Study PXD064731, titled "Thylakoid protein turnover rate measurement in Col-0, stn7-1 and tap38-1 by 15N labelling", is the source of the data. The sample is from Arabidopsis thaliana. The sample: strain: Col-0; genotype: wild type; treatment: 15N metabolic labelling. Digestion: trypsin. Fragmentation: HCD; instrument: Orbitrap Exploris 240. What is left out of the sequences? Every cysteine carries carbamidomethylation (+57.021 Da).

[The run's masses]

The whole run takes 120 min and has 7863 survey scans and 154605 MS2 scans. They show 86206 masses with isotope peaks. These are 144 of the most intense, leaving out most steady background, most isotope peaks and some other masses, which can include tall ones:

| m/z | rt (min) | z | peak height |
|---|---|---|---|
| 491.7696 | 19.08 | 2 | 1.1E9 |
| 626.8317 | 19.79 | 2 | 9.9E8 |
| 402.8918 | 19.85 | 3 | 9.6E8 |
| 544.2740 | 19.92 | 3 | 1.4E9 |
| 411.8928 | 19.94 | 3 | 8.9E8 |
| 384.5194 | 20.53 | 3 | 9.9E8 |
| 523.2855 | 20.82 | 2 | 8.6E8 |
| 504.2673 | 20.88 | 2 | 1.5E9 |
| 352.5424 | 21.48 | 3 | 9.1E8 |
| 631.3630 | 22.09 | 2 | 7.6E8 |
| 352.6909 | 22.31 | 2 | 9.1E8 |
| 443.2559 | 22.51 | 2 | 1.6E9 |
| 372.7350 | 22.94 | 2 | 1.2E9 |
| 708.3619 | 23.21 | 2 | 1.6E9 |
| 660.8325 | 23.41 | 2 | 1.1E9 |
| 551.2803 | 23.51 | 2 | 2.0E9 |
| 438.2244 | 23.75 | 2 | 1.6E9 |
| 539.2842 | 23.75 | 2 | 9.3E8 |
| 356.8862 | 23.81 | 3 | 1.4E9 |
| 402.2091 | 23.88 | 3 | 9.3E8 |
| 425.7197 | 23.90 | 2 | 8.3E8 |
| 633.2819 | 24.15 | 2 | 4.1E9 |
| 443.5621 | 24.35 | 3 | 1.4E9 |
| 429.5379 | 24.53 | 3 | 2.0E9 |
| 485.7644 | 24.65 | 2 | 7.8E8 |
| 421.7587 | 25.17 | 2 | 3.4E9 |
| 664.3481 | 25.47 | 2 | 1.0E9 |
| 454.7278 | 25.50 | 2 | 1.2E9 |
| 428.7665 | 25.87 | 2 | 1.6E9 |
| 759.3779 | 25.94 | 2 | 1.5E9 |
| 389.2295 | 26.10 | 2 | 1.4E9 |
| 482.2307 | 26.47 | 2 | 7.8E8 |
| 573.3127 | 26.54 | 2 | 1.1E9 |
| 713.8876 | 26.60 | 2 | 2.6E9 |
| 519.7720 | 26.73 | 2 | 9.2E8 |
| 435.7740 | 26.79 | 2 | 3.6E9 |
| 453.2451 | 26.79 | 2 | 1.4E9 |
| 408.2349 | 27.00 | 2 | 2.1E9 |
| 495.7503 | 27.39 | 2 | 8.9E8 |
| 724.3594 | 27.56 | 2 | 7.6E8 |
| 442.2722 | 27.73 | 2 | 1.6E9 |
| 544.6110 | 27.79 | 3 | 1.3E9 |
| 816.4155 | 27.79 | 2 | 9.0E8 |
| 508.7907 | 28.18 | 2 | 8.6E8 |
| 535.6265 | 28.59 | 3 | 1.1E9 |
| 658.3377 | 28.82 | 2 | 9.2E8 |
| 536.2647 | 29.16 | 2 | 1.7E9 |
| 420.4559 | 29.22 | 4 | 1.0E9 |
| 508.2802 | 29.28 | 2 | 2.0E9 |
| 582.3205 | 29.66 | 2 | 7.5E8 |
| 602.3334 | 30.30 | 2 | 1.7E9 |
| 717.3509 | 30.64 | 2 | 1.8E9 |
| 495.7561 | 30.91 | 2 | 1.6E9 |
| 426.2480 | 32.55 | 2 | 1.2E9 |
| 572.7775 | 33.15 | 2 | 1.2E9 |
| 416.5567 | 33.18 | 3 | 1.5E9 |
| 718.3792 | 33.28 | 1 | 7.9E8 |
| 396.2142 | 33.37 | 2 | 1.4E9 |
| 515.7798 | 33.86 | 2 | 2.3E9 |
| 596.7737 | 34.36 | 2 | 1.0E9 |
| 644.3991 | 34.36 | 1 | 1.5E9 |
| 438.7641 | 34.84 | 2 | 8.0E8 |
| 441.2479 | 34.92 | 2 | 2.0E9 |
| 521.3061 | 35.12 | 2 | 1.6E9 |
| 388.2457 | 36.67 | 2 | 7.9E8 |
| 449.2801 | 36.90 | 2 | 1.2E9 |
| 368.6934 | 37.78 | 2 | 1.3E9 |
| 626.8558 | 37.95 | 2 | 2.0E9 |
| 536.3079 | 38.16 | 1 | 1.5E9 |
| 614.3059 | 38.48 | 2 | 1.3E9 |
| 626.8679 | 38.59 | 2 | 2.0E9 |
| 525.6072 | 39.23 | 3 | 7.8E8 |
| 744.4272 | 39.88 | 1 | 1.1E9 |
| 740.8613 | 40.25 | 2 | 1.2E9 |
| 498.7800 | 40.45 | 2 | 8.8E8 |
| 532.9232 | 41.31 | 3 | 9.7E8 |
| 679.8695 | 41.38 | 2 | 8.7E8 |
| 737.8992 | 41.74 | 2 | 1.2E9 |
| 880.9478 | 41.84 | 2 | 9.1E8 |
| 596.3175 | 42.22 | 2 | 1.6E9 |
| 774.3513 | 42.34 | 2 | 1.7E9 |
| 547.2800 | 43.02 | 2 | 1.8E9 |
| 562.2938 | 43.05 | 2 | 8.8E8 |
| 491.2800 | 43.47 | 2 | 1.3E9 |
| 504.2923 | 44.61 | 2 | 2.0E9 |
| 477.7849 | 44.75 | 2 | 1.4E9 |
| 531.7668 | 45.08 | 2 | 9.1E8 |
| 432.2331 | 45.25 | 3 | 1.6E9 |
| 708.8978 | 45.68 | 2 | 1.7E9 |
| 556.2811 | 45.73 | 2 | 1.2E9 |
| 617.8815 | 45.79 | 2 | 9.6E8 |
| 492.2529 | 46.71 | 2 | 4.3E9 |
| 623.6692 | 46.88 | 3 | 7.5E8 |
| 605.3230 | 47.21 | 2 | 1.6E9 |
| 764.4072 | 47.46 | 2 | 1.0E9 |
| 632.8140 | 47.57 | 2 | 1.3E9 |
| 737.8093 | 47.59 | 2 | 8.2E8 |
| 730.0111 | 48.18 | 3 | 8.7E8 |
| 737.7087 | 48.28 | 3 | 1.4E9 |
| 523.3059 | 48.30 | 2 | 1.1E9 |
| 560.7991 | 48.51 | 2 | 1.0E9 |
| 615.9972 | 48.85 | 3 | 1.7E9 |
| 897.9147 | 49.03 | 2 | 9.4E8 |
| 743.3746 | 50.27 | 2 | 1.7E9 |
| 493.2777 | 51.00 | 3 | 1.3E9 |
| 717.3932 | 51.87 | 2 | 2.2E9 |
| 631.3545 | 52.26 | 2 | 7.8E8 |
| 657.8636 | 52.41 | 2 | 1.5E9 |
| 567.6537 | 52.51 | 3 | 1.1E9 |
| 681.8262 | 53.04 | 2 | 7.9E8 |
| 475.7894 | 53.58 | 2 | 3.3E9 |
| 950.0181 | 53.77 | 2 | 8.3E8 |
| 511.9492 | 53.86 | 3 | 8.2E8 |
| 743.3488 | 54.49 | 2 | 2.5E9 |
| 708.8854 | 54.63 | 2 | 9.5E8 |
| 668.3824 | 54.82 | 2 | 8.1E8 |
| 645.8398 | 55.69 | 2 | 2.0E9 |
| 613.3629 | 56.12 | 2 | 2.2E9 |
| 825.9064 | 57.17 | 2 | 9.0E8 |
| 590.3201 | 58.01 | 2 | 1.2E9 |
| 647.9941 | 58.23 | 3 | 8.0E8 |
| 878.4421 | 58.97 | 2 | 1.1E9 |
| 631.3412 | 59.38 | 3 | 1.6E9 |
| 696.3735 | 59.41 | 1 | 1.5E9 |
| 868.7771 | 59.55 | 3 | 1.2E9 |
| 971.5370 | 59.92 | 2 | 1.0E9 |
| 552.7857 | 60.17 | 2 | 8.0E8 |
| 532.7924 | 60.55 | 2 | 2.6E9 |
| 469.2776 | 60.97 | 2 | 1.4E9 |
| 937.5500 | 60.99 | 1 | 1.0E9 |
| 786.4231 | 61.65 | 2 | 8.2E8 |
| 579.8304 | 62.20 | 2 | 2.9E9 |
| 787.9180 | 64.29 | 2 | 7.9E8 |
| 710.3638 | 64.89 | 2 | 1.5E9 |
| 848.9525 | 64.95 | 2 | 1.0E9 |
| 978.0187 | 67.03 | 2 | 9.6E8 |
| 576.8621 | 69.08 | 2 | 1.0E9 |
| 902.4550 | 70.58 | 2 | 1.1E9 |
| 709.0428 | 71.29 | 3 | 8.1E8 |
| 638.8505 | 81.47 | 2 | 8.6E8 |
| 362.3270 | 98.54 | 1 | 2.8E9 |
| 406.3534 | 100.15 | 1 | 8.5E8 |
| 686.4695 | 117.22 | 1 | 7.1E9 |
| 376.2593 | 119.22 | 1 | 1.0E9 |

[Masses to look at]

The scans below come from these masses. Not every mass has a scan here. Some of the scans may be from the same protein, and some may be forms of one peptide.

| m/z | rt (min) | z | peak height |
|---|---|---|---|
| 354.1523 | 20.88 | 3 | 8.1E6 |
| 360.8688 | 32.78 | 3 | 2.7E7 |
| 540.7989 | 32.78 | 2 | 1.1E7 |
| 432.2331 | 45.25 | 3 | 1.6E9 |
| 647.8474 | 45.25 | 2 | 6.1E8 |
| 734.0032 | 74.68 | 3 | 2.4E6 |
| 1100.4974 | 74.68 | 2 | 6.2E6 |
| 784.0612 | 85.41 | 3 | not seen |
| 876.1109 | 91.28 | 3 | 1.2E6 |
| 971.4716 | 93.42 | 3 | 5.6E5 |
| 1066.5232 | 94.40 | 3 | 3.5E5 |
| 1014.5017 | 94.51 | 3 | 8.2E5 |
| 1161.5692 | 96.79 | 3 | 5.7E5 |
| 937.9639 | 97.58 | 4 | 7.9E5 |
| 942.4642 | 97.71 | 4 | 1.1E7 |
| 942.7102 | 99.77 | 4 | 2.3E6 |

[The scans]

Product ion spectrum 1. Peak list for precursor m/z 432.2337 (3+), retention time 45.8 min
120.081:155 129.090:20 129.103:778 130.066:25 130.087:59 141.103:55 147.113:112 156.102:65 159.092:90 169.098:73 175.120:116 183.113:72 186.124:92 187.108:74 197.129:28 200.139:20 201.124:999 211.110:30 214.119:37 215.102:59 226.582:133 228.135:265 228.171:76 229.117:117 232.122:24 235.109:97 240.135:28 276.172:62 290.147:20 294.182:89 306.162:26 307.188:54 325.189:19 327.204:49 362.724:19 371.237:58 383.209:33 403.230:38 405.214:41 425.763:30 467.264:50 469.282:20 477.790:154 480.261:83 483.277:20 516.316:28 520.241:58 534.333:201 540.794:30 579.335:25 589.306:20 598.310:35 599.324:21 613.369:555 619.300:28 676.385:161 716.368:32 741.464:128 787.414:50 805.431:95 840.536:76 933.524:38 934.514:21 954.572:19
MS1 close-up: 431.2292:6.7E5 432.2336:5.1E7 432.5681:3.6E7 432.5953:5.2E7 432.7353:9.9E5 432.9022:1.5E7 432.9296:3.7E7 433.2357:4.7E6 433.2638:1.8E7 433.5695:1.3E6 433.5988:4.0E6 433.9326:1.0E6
Assigned peaks:
120.081  imm F
129.103  y1-18
130.087  y1-17
147.113  y1
159.092  imm W
187.108  a2
215.102  b2
232.122  y3-17^2
276.172  y2-18
294.182  y2
383.209  internal PVW
405.214  internal FKE
467.264  y7^2
480.261  y3
520.241  internal DFKE
540.794  y8^2
579.335  y4
589.306  y9-18^2
598.310  y9^2
619.300  b5
676.385  y5
716.368  b6
787.414  y6-18
805.431  y6
933.524  y7
Candidates, best first:
#1 VDFKEPVWFK 99%
Source protein: Chlorophyll a-b binding protein 3, chloroplastic (LHCB3, Q9S7M0)

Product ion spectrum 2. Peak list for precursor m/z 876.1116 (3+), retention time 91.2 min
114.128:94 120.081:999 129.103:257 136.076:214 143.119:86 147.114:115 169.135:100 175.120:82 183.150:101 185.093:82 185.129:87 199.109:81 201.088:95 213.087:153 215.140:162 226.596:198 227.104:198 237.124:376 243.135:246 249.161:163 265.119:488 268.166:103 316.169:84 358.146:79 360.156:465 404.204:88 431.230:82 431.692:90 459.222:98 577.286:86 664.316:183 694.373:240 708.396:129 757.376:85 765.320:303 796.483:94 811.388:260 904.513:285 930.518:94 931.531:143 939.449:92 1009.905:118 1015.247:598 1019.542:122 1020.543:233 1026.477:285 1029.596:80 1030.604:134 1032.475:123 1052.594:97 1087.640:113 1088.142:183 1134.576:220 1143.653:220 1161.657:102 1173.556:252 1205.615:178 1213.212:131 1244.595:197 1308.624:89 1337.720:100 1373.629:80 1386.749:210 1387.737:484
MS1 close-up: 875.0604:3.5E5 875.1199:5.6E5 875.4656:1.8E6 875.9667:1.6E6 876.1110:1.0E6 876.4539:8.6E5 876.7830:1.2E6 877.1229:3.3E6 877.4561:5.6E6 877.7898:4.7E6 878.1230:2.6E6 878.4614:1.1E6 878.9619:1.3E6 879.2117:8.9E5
Assigned peaks:
120.081  imm F
129.103  y1-18
136.076  imm Y
147.114  y1
249.161  a2
268.166  internal PLG
360.156  internal FDP
431.230  b4
708.396  y6
904.513  y8
1019.542  y9
1134.576  y10
1205.615  y11
1308.624  b12
Candidates, best first:
#1 LYPGGQYFDPLGLADDPVTFAELK 90%
Source protein: Chlorophyll a-b binding protein 3, chloroplastic (LHCB3, Q9S7M0)

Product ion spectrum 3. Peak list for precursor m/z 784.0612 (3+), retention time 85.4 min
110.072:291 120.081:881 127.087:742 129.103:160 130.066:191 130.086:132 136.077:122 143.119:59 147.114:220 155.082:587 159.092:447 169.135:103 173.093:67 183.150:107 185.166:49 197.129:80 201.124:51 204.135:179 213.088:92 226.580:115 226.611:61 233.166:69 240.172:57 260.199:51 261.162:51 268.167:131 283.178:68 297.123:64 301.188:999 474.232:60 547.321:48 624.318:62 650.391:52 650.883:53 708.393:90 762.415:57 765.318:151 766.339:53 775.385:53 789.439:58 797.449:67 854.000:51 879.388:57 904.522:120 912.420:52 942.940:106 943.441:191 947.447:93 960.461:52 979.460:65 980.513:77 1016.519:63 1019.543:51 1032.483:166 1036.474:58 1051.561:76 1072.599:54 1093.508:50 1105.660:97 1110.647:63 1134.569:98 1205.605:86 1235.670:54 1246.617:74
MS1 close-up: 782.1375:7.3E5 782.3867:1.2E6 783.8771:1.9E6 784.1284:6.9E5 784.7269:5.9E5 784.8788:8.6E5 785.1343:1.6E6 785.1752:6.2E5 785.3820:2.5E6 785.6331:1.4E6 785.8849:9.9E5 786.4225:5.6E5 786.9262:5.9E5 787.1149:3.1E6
Relative to scan 2, this peptide measures about 276.15 Da lighter. Shared peaks include scan 2's y1, y6, y8, y9, y10 and y11. Moved by the same mass: that scan's b4 to 155.082 (b2 here), b12 to 1032.483 (b10 here).
Assigned peaks:
120.081  imm F
127.087  a2
129.103  y1-18
130.086  y1-17
136.077  imm Y
147.114  y1
155.082  b2
169.135  internal PV-28
197.129  internal PV
201.124  internal VT
213.088  internal DP
260.199  y2
268.167  internal PLG
708.393  y6
765.318  b7
904.522  y8
1019.543  y9
1032.483  b10
1134.569  y10
1205.605  y11
Candidates, best first:
#1 PGGQYFDPLGLADDPVTFAELK 90%
Source protein: Chlorophyll a-b binding protein 3, chloroplastic (LHCB3, Q9S7M0)

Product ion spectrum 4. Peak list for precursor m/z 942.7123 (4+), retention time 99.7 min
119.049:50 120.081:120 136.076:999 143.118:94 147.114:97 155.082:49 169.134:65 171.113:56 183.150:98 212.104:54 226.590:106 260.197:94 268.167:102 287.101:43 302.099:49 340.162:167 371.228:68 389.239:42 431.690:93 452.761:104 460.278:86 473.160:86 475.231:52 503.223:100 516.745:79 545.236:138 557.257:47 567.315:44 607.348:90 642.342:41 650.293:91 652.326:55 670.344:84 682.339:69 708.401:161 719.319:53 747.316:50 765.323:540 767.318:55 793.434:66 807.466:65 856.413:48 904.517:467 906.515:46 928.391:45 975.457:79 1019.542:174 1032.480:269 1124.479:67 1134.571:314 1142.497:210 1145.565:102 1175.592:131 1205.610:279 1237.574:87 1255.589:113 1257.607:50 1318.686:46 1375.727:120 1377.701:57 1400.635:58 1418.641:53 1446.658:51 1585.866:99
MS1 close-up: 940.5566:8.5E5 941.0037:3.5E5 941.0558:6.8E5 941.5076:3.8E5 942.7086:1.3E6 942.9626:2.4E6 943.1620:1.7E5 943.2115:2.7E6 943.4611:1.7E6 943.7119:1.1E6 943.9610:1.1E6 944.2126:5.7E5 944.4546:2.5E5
Relative to scan 2, the neutral mass is about 1141.51 Da heavier. Shared peaks include scan 2's y1, y6, y8, y9, y10 and y11.
Assigned peaks:
120.081  imm F
136.076  imm Y
143.118  internal GL-28
147.114  y1
155.082  internal PG
171.113  internal GL
212.104  internal PGG
260.197  y2
268.167  internal PLG
287.101  internal GND
302.099  internal ADD
340.162  internal PGGQ
371.228  y3-18
389.239  y3
452.761  y8^2
460.278  y4
567.315  internal PLGLAD
607.348  y5
650.293  internal PGGQYF
652.326  b7-18
670.344  b7
708.401  y6
793.434  y15^2
807.466  y7
856.413  b9
904.517  y8
1019.542  y9
1124.479  b12-18
1134.571  y10
1142.497  b12
1175.592  y22^2
1205.610  y11
1237.574  b13-18
1255.589  b13
1318.686  y12
1375.727  y13
1400.635  b14-18
1418.641  b14
1585.866  y15
Candidates, best first:
#1 IN(deam)GLDGVGEGNDLYPGGQYFDPLGLADDPVTFAELK 90%
Source protein: Chlorophyll a-b binding protein 3, chloroplastic (LHCB3, Q9S7M0)

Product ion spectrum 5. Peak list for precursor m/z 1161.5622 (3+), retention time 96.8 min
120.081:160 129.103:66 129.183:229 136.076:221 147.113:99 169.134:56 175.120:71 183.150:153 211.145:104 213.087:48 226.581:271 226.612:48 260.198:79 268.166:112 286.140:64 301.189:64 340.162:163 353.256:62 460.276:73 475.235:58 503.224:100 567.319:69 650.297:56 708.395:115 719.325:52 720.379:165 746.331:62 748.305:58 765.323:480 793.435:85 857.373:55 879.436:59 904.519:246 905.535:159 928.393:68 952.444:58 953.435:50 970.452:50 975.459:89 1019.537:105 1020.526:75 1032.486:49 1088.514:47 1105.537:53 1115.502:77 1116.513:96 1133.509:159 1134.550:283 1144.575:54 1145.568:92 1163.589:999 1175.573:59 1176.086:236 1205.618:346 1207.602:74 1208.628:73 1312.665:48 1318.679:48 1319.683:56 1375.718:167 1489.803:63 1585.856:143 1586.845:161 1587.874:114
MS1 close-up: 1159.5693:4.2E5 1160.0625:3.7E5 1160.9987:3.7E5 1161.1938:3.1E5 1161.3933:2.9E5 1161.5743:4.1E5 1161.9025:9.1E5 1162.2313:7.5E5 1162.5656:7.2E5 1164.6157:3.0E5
Relative to scan 2, the neutral mass is about 856.35 Da heavier. Shared peaks include that scan's y1, y6, y8, y9 and y11.
Assigned peaks:
120.081  imm F
129.103  y1-18
136.076  imm Y
147.113  y1
260.198  y2
268.166  internal PLG
286.140  b3
340.162  internal PGGQ
460.276  y4
503.224  internal PGGQY
567.319  internal PLGLAD
650.297  internal PGGQYF
708.395  y6
793.435  y15^2
857.373  b9
904.519  y8
952.444  b10-18
953.435  b10-17
970.452  b10
1019.537  y9
1115.502  b11-18
1116.513  b11-18 M+1
1133.509  b11
1134.550  y10
1175.573  y22^2
1205.618  y11
1318.679  y12
1319.683  y12 M+1
1375.718  y13
1585.856  y15
Candidates, best first:
#1 LDGVGEGNDLYPGGQYFDPLGLADDPVTFAELK 90%
Source protein: Chlorophyll a-b binding protein 3, chloroplastic (LHCB3, Q9S7M0)

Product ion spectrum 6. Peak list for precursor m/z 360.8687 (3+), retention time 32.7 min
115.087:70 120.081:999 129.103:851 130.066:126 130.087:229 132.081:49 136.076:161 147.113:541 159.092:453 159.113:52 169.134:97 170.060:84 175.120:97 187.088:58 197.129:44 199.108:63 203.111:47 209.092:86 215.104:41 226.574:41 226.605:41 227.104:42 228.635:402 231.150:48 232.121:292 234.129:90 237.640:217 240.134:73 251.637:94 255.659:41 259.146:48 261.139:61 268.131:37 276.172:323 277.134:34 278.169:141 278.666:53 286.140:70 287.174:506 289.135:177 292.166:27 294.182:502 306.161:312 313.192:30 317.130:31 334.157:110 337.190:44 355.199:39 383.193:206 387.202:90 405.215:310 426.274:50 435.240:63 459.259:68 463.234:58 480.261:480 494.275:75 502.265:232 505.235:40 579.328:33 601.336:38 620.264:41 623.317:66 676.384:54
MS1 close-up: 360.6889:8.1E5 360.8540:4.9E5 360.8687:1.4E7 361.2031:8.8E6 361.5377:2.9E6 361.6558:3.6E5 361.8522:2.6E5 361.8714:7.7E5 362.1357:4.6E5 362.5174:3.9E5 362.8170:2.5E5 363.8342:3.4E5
Relative to scan 1, the neutral mass is about 214.10 Da lighter. The peaks in common include scan 1's y1, y2, y3, y4 and y5. Moved by the same mass: scan 1's b5 to 405.215 (b3 here), b6 to 502.265 (b4 here).
Assigned peaks:
120.081  imm F
129.103  y1-18
130.087  y1-17
147.113  y1
159.092  imm W
169.134  internal PV-28
197.129  internal PV
199.108  internal EP-28
203.111  b3^2
209.092  internal EP-18
227.104  internal EP
232.121  y3-17^2
251.637  b4^2
259.146  b2-17
276.172  b2
292.166  b5-18^2
294.182  y2
306.161  internal WF-28
334.157  internal WF
337.190  internal KEP-18
355.199  internal KEP
387.202  b3-18
405.215  b3
463.234  y3-17
480.261  y3
502.265  b4
579.328  y4
601.336  b5
676.384  y5
Candidates, best first:
#1 FKEPVWFK 99%
Source protein: Chlorophyll a-b binding protein 3, chloroplastic (LHCB3, Q9S7M0)

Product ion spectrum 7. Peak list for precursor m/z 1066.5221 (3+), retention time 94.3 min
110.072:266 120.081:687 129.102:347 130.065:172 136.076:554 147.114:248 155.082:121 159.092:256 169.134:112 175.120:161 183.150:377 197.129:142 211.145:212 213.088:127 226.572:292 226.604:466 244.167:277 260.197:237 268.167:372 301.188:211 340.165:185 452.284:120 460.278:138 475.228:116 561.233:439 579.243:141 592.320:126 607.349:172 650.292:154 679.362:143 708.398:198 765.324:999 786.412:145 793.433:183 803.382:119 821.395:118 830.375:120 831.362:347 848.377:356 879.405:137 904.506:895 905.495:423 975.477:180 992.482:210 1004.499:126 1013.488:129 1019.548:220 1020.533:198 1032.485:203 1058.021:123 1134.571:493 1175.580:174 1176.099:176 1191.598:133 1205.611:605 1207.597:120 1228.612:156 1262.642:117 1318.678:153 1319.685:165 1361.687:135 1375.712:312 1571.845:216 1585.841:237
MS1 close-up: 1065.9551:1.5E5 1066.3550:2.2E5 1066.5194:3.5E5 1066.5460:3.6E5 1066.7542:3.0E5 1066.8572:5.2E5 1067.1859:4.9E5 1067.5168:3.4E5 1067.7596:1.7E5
Against scan 5, this peptide measures about 285.12 Da lighter. The peaks in common include that scan's y9, y10, y11, y12, y13, y15, y15^2 and y22^2. Moved by the same mass: scan 5's b11 to 848.377 (b8 here).
Assigned peaks:
120.081  imm F
129.102  a2
136.076  imm Y
147.114  y1
155.082  internal PG
169.134  internal PV-28
183.150  internal PL-28
197.129  internal PV
211.145  internal PL
213.088  internal DP
260.197  y2
268.167  internal PLG
340.165  internal PGGQ
460.278  y4
607.349  y5
650.292  internal PGGQYF
679.362  y13-18^2
708.398  y6
793.433  y15^2
830.375  b8-18
831.362  b8-17
848.377  b8
904.506  y8
1019.548  y9
1134.571  y10
1175.580  y22^2
1205.611  y11
1318.678  y12
1319.685  y12 M+1
1375.712  y13
1585.841  y15
Candidates, best first:
#1 VGEGNDLYPGGQYFDPLGLADDPVTFAELK 90%
Source protein: Chlorophyll a-b binding protein 3, chloroplastic (LHCB3, Q9S7M0)

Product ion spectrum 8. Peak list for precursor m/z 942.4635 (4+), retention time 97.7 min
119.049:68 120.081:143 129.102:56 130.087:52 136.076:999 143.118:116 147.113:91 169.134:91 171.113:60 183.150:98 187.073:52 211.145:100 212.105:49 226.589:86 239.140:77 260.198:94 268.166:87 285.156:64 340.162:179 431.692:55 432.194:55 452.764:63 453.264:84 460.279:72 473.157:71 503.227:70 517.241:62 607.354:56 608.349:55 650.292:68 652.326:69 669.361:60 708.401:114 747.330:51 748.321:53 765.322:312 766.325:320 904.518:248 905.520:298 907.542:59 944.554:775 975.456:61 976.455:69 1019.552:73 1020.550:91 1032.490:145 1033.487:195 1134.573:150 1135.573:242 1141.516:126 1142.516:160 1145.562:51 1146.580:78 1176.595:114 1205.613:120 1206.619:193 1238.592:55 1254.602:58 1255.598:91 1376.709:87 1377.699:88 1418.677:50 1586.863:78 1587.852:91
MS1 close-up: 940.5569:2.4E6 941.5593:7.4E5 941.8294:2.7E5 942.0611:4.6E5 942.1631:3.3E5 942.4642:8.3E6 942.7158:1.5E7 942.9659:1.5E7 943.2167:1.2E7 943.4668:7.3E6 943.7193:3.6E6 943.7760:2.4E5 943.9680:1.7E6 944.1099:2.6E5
Relative to scan 4, this peptide measures about 1.00 Da lighter. The peaks in common include scan 4's y4, y5, y6, y8, y8^2, y9, y10 and y11. Moved by the same mass: scan 4's b7 to 669.361, b12 to 1141.516, b13 to 1254.602.
Assigned peaks:
120.081  imm F
129.102  y1-18
130.087  y1-17
136.076  imm Y
147.113  y1
212.105  internal PGG
260.198  y2
268.166  internal PLG
285.156  b3
340.162  internal PGGQ
452.764  y8^2
460.279  y4
503.227  internal PGGQY
607.354  y5
652.326  b7-17
669.361  b7
708.401  y6
904.518  y8
1019.552  y9
1020.550  y9 M+1
1134.573  y10
1141.516  b12
1142.516  b12 M+1
1205.613  y11
1254.602  b13
Candidates, best first:
#1 INGLDGVGEGNDLYPGGQYFDPLGLADDPVTFAELK 90%
Source protein: Chlorophyll a-b binding protein 3, chloroplastic (LHCB3, Q9S7M0)

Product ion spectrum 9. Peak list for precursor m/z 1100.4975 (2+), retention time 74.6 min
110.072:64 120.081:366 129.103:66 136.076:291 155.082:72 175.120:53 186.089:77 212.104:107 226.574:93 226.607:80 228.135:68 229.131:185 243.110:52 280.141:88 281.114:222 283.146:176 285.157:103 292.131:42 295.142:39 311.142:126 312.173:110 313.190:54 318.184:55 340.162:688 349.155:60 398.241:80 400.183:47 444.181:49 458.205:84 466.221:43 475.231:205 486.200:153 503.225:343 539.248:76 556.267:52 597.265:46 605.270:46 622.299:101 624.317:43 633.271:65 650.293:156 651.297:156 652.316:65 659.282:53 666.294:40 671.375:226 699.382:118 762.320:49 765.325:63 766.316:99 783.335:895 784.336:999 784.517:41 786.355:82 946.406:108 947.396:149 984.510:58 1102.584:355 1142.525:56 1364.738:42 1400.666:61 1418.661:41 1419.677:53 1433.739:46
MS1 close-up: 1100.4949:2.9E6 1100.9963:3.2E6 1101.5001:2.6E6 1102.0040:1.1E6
Assigned peaks:
120.081  imm F
136.076  imm Y
212.104  internal PGG
228.135  b2
243.110  internal GGQ
281.114  y2
285.157  b3
340.162  internal PGGQ
349.155  internal GQY
398.241  b4
400.183  internal NGLD
444.181  y3
503.225  internal PGGQY
650.293  internal PGGQYF
765.325  y7-18
766.316  y7-17
783.335  y7
946.406  y8
Candidates, best first:
#1 INGLDGVGEGNDLYPGGQYFD 85%
Source protein: Chlorophyll a-b binding protein 3, chloroplastic (LHCB3, Q9S7M0)

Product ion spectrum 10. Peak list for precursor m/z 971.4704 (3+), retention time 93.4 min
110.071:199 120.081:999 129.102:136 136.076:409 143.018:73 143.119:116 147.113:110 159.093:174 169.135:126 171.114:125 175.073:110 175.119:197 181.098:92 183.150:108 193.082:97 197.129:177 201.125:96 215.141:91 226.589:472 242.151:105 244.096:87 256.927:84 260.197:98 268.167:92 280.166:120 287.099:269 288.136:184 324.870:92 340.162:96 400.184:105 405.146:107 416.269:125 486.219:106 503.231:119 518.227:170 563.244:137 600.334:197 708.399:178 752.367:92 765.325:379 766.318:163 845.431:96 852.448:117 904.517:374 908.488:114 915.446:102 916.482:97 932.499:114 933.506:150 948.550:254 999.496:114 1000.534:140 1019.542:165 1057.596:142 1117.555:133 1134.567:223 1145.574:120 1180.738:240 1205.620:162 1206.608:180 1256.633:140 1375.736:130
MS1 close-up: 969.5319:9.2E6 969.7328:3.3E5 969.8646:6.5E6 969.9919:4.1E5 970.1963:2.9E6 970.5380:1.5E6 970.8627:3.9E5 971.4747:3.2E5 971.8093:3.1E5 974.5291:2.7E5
Against scan 7, this peptide measures about 285.16 Da lighter. Recurring here: scan 7's y1, y2, y6, y8, y9, y10 and y11.
Assigned peaks:
120.081  imm F
129.102  y1-18
136.076  imm Y
147.113  y1
242.151  internal GLA
260.197  y2
268.167  internal PLG
287.099  b3
340.162  internal PGGQ
400.184  b4
563.244  b5
708.399  y6
904.517  y8
1019.542  y9
1117.555  y10-17
1134.567  y10
1205.620  y11
Candidates, best first:
#1 GNDLYPGGQYFDPLGLADDPVTFAELK 90%
Source protein: Chlorophyll a-b binding protein 3, chloroplastic (LHCB3, Q9S7M0)

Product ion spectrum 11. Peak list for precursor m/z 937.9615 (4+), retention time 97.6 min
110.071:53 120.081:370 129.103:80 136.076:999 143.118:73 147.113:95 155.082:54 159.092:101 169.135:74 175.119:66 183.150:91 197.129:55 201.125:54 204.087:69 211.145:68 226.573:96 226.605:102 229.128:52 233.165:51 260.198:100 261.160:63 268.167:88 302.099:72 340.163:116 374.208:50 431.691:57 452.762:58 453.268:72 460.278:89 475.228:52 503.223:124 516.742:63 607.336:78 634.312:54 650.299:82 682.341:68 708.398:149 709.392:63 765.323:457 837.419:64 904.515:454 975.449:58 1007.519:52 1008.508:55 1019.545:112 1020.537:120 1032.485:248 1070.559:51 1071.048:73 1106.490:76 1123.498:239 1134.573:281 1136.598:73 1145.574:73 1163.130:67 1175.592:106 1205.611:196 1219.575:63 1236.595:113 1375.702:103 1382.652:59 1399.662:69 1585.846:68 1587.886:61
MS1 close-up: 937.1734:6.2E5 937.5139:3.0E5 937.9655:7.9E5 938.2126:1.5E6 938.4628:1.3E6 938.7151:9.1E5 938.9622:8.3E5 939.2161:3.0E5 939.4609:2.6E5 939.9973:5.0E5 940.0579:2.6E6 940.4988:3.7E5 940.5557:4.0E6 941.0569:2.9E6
Assigned peaks:
120.081  imm F
129.103  y1-18
136.076  imm Y
147.113  y1
155.082  internal PG
169.135  internal PV-28
183.150  internal PL-28
197.129  internal PV
201.125  internal VT
211.145  internal PL
260.198  y2
268.167  internal PLG
302.099  internal ADD
340.163  internal PGGQ
374.208  internal LYP
452.762  y8^2
460.278  y4
607.336  y5
634.312  b7-17
650.299  internal PGGQYF
708.398  y6
837.419  b9
904.515  y8
1019.545  y9
1106.490  b12-17
1123.498  b12
1134.573  y10
1175.592  y22^2
1205.611  y11
1219.575  b13-17
1236.595  b13
1375.702  y13
1399.662  b14
1585.846  y15
Candidates, best first:
#1 INGLD(-h2o)GVGEGNDLYPGGQYFDPLGLADDPVTFAELK 25%
#2 INGLDGVGEGND(-h2o)LYPGGQYFDPLGLADDPVTFAELK 10%
Positional isomers that this scan does not fully resolve.
Source protein: Chlorophyll a-b binding protein 3, chloroplastic (LHCB3, Q9S7M0), if the peptide is right

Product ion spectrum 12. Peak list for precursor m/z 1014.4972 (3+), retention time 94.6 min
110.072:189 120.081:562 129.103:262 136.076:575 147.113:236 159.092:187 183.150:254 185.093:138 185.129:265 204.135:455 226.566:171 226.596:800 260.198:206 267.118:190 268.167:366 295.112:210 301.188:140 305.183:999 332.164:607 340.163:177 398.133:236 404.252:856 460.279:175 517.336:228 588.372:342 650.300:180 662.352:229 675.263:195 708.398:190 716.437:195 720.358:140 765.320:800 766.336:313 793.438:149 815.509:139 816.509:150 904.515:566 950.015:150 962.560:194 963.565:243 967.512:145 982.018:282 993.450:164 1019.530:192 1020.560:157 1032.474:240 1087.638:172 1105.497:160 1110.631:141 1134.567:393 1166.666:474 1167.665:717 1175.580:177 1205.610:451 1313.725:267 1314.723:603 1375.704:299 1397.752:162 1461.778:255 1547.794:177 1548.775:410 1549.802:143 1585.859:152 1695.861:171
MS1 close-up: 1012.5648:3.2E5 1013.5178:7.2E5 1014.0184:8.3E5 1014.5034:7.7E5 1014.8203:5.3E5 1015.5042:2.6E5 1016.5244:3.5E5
Against scan 10, this peptide measures about 129.08 Da heavier. The peaks in common include scan 10's y1, y2, y6, y8, y9, y10 and y11.
Assigned peaks:
120.081  imm F
129.103  y1-18
136.076  imm Y
147.113  y1
260.198  y2
268.167  internal PLG
340.163  internal PGGQ
398.133  b4-18
460.279  y4
675.263  b6-17
708.398  y6
793.438  y15^2
904.515  y8
1019.530  y9
1134.567  y10
1175.580  y22^2
1205.610  y11
1375.704  y13
1585.859  y15
Candidates, best first:
#1 EGNDLYPGGQYFDPLGLADDPVTFAELK 90%
Source protein: Chlorophyll a-b binding protein 3, chloroplastic (LHCB3, Q9S7M0)

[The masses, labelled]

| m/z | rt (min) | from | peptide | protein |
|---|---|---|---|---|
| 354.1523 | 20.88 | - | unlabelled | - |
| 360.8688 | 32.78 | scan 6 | FKEPVWFK | LHCB3 |
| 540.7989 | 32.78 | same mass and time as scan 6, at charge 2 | FKEPVWFK | LHCB3 |
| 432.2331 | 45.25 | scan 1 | VDFKEPVWFK | LHCB3 |
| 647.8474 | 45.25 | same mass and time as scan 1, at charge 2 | VDFKEPVWFK | LHCB3 |
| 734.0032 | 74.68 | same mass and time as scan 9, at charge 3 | INGLDGVGEGNDLYPGGQYFD | LHCB3 |
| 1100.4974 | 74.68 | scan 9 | INGLDGVGEGNDLYPGGQYFD | LHCB3 |
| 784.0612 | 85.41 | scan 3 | PGGQYFDPLGLADDPVTFAELK | LHCB3 |
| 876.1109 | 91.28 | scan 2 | LYPGGQYFDPLGLADDPVTFAELK | LHCB3 |
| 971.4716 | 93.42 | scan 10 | GNDLYPGGQYFDPLGLADDPVTFAELK | LHCB3 |
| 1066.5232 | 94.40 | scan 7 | VGEGNDLYPGGQYFDPLGLADDPVTFAELK | LHCB3 |
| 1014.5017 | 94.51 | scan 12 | EGNDLYPGGQYFDPLGLADDPVTFAELK | LHCB3 |
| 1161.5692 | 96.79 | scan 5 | LDGVGEGNDLYPGGQYFDPLGLADDPVTFAELK | LHCB3 |
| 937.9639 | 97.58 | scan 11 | INGLD(-h2o)GVGEGNDLYPGGQYFDPLGLADDPVTFAELK (only a guess) | LHCB3, if the peptide is right |
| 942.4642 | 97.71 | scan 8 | INGLDGVGEGNDLYPGGQYFDPLGLADDPVTFAELK | LHCB3 |
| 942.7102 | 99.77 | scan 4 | IN(deam)GLDGVGEGNDLYPGGQYFDPLGLADDPVTFAELK | LHCB3 |

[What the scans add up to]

- Scans 1, 2, 3, 4, 5, 6, 7, 8, 9, 10 and 12: 10 peptides of Chlorophyll a-b binding protein 3, chloroplastic (LHCB3, Q9S7M0). These scans cover residues 122-131 and 175-210 of its 265 residues. Scan 11 may belong here too.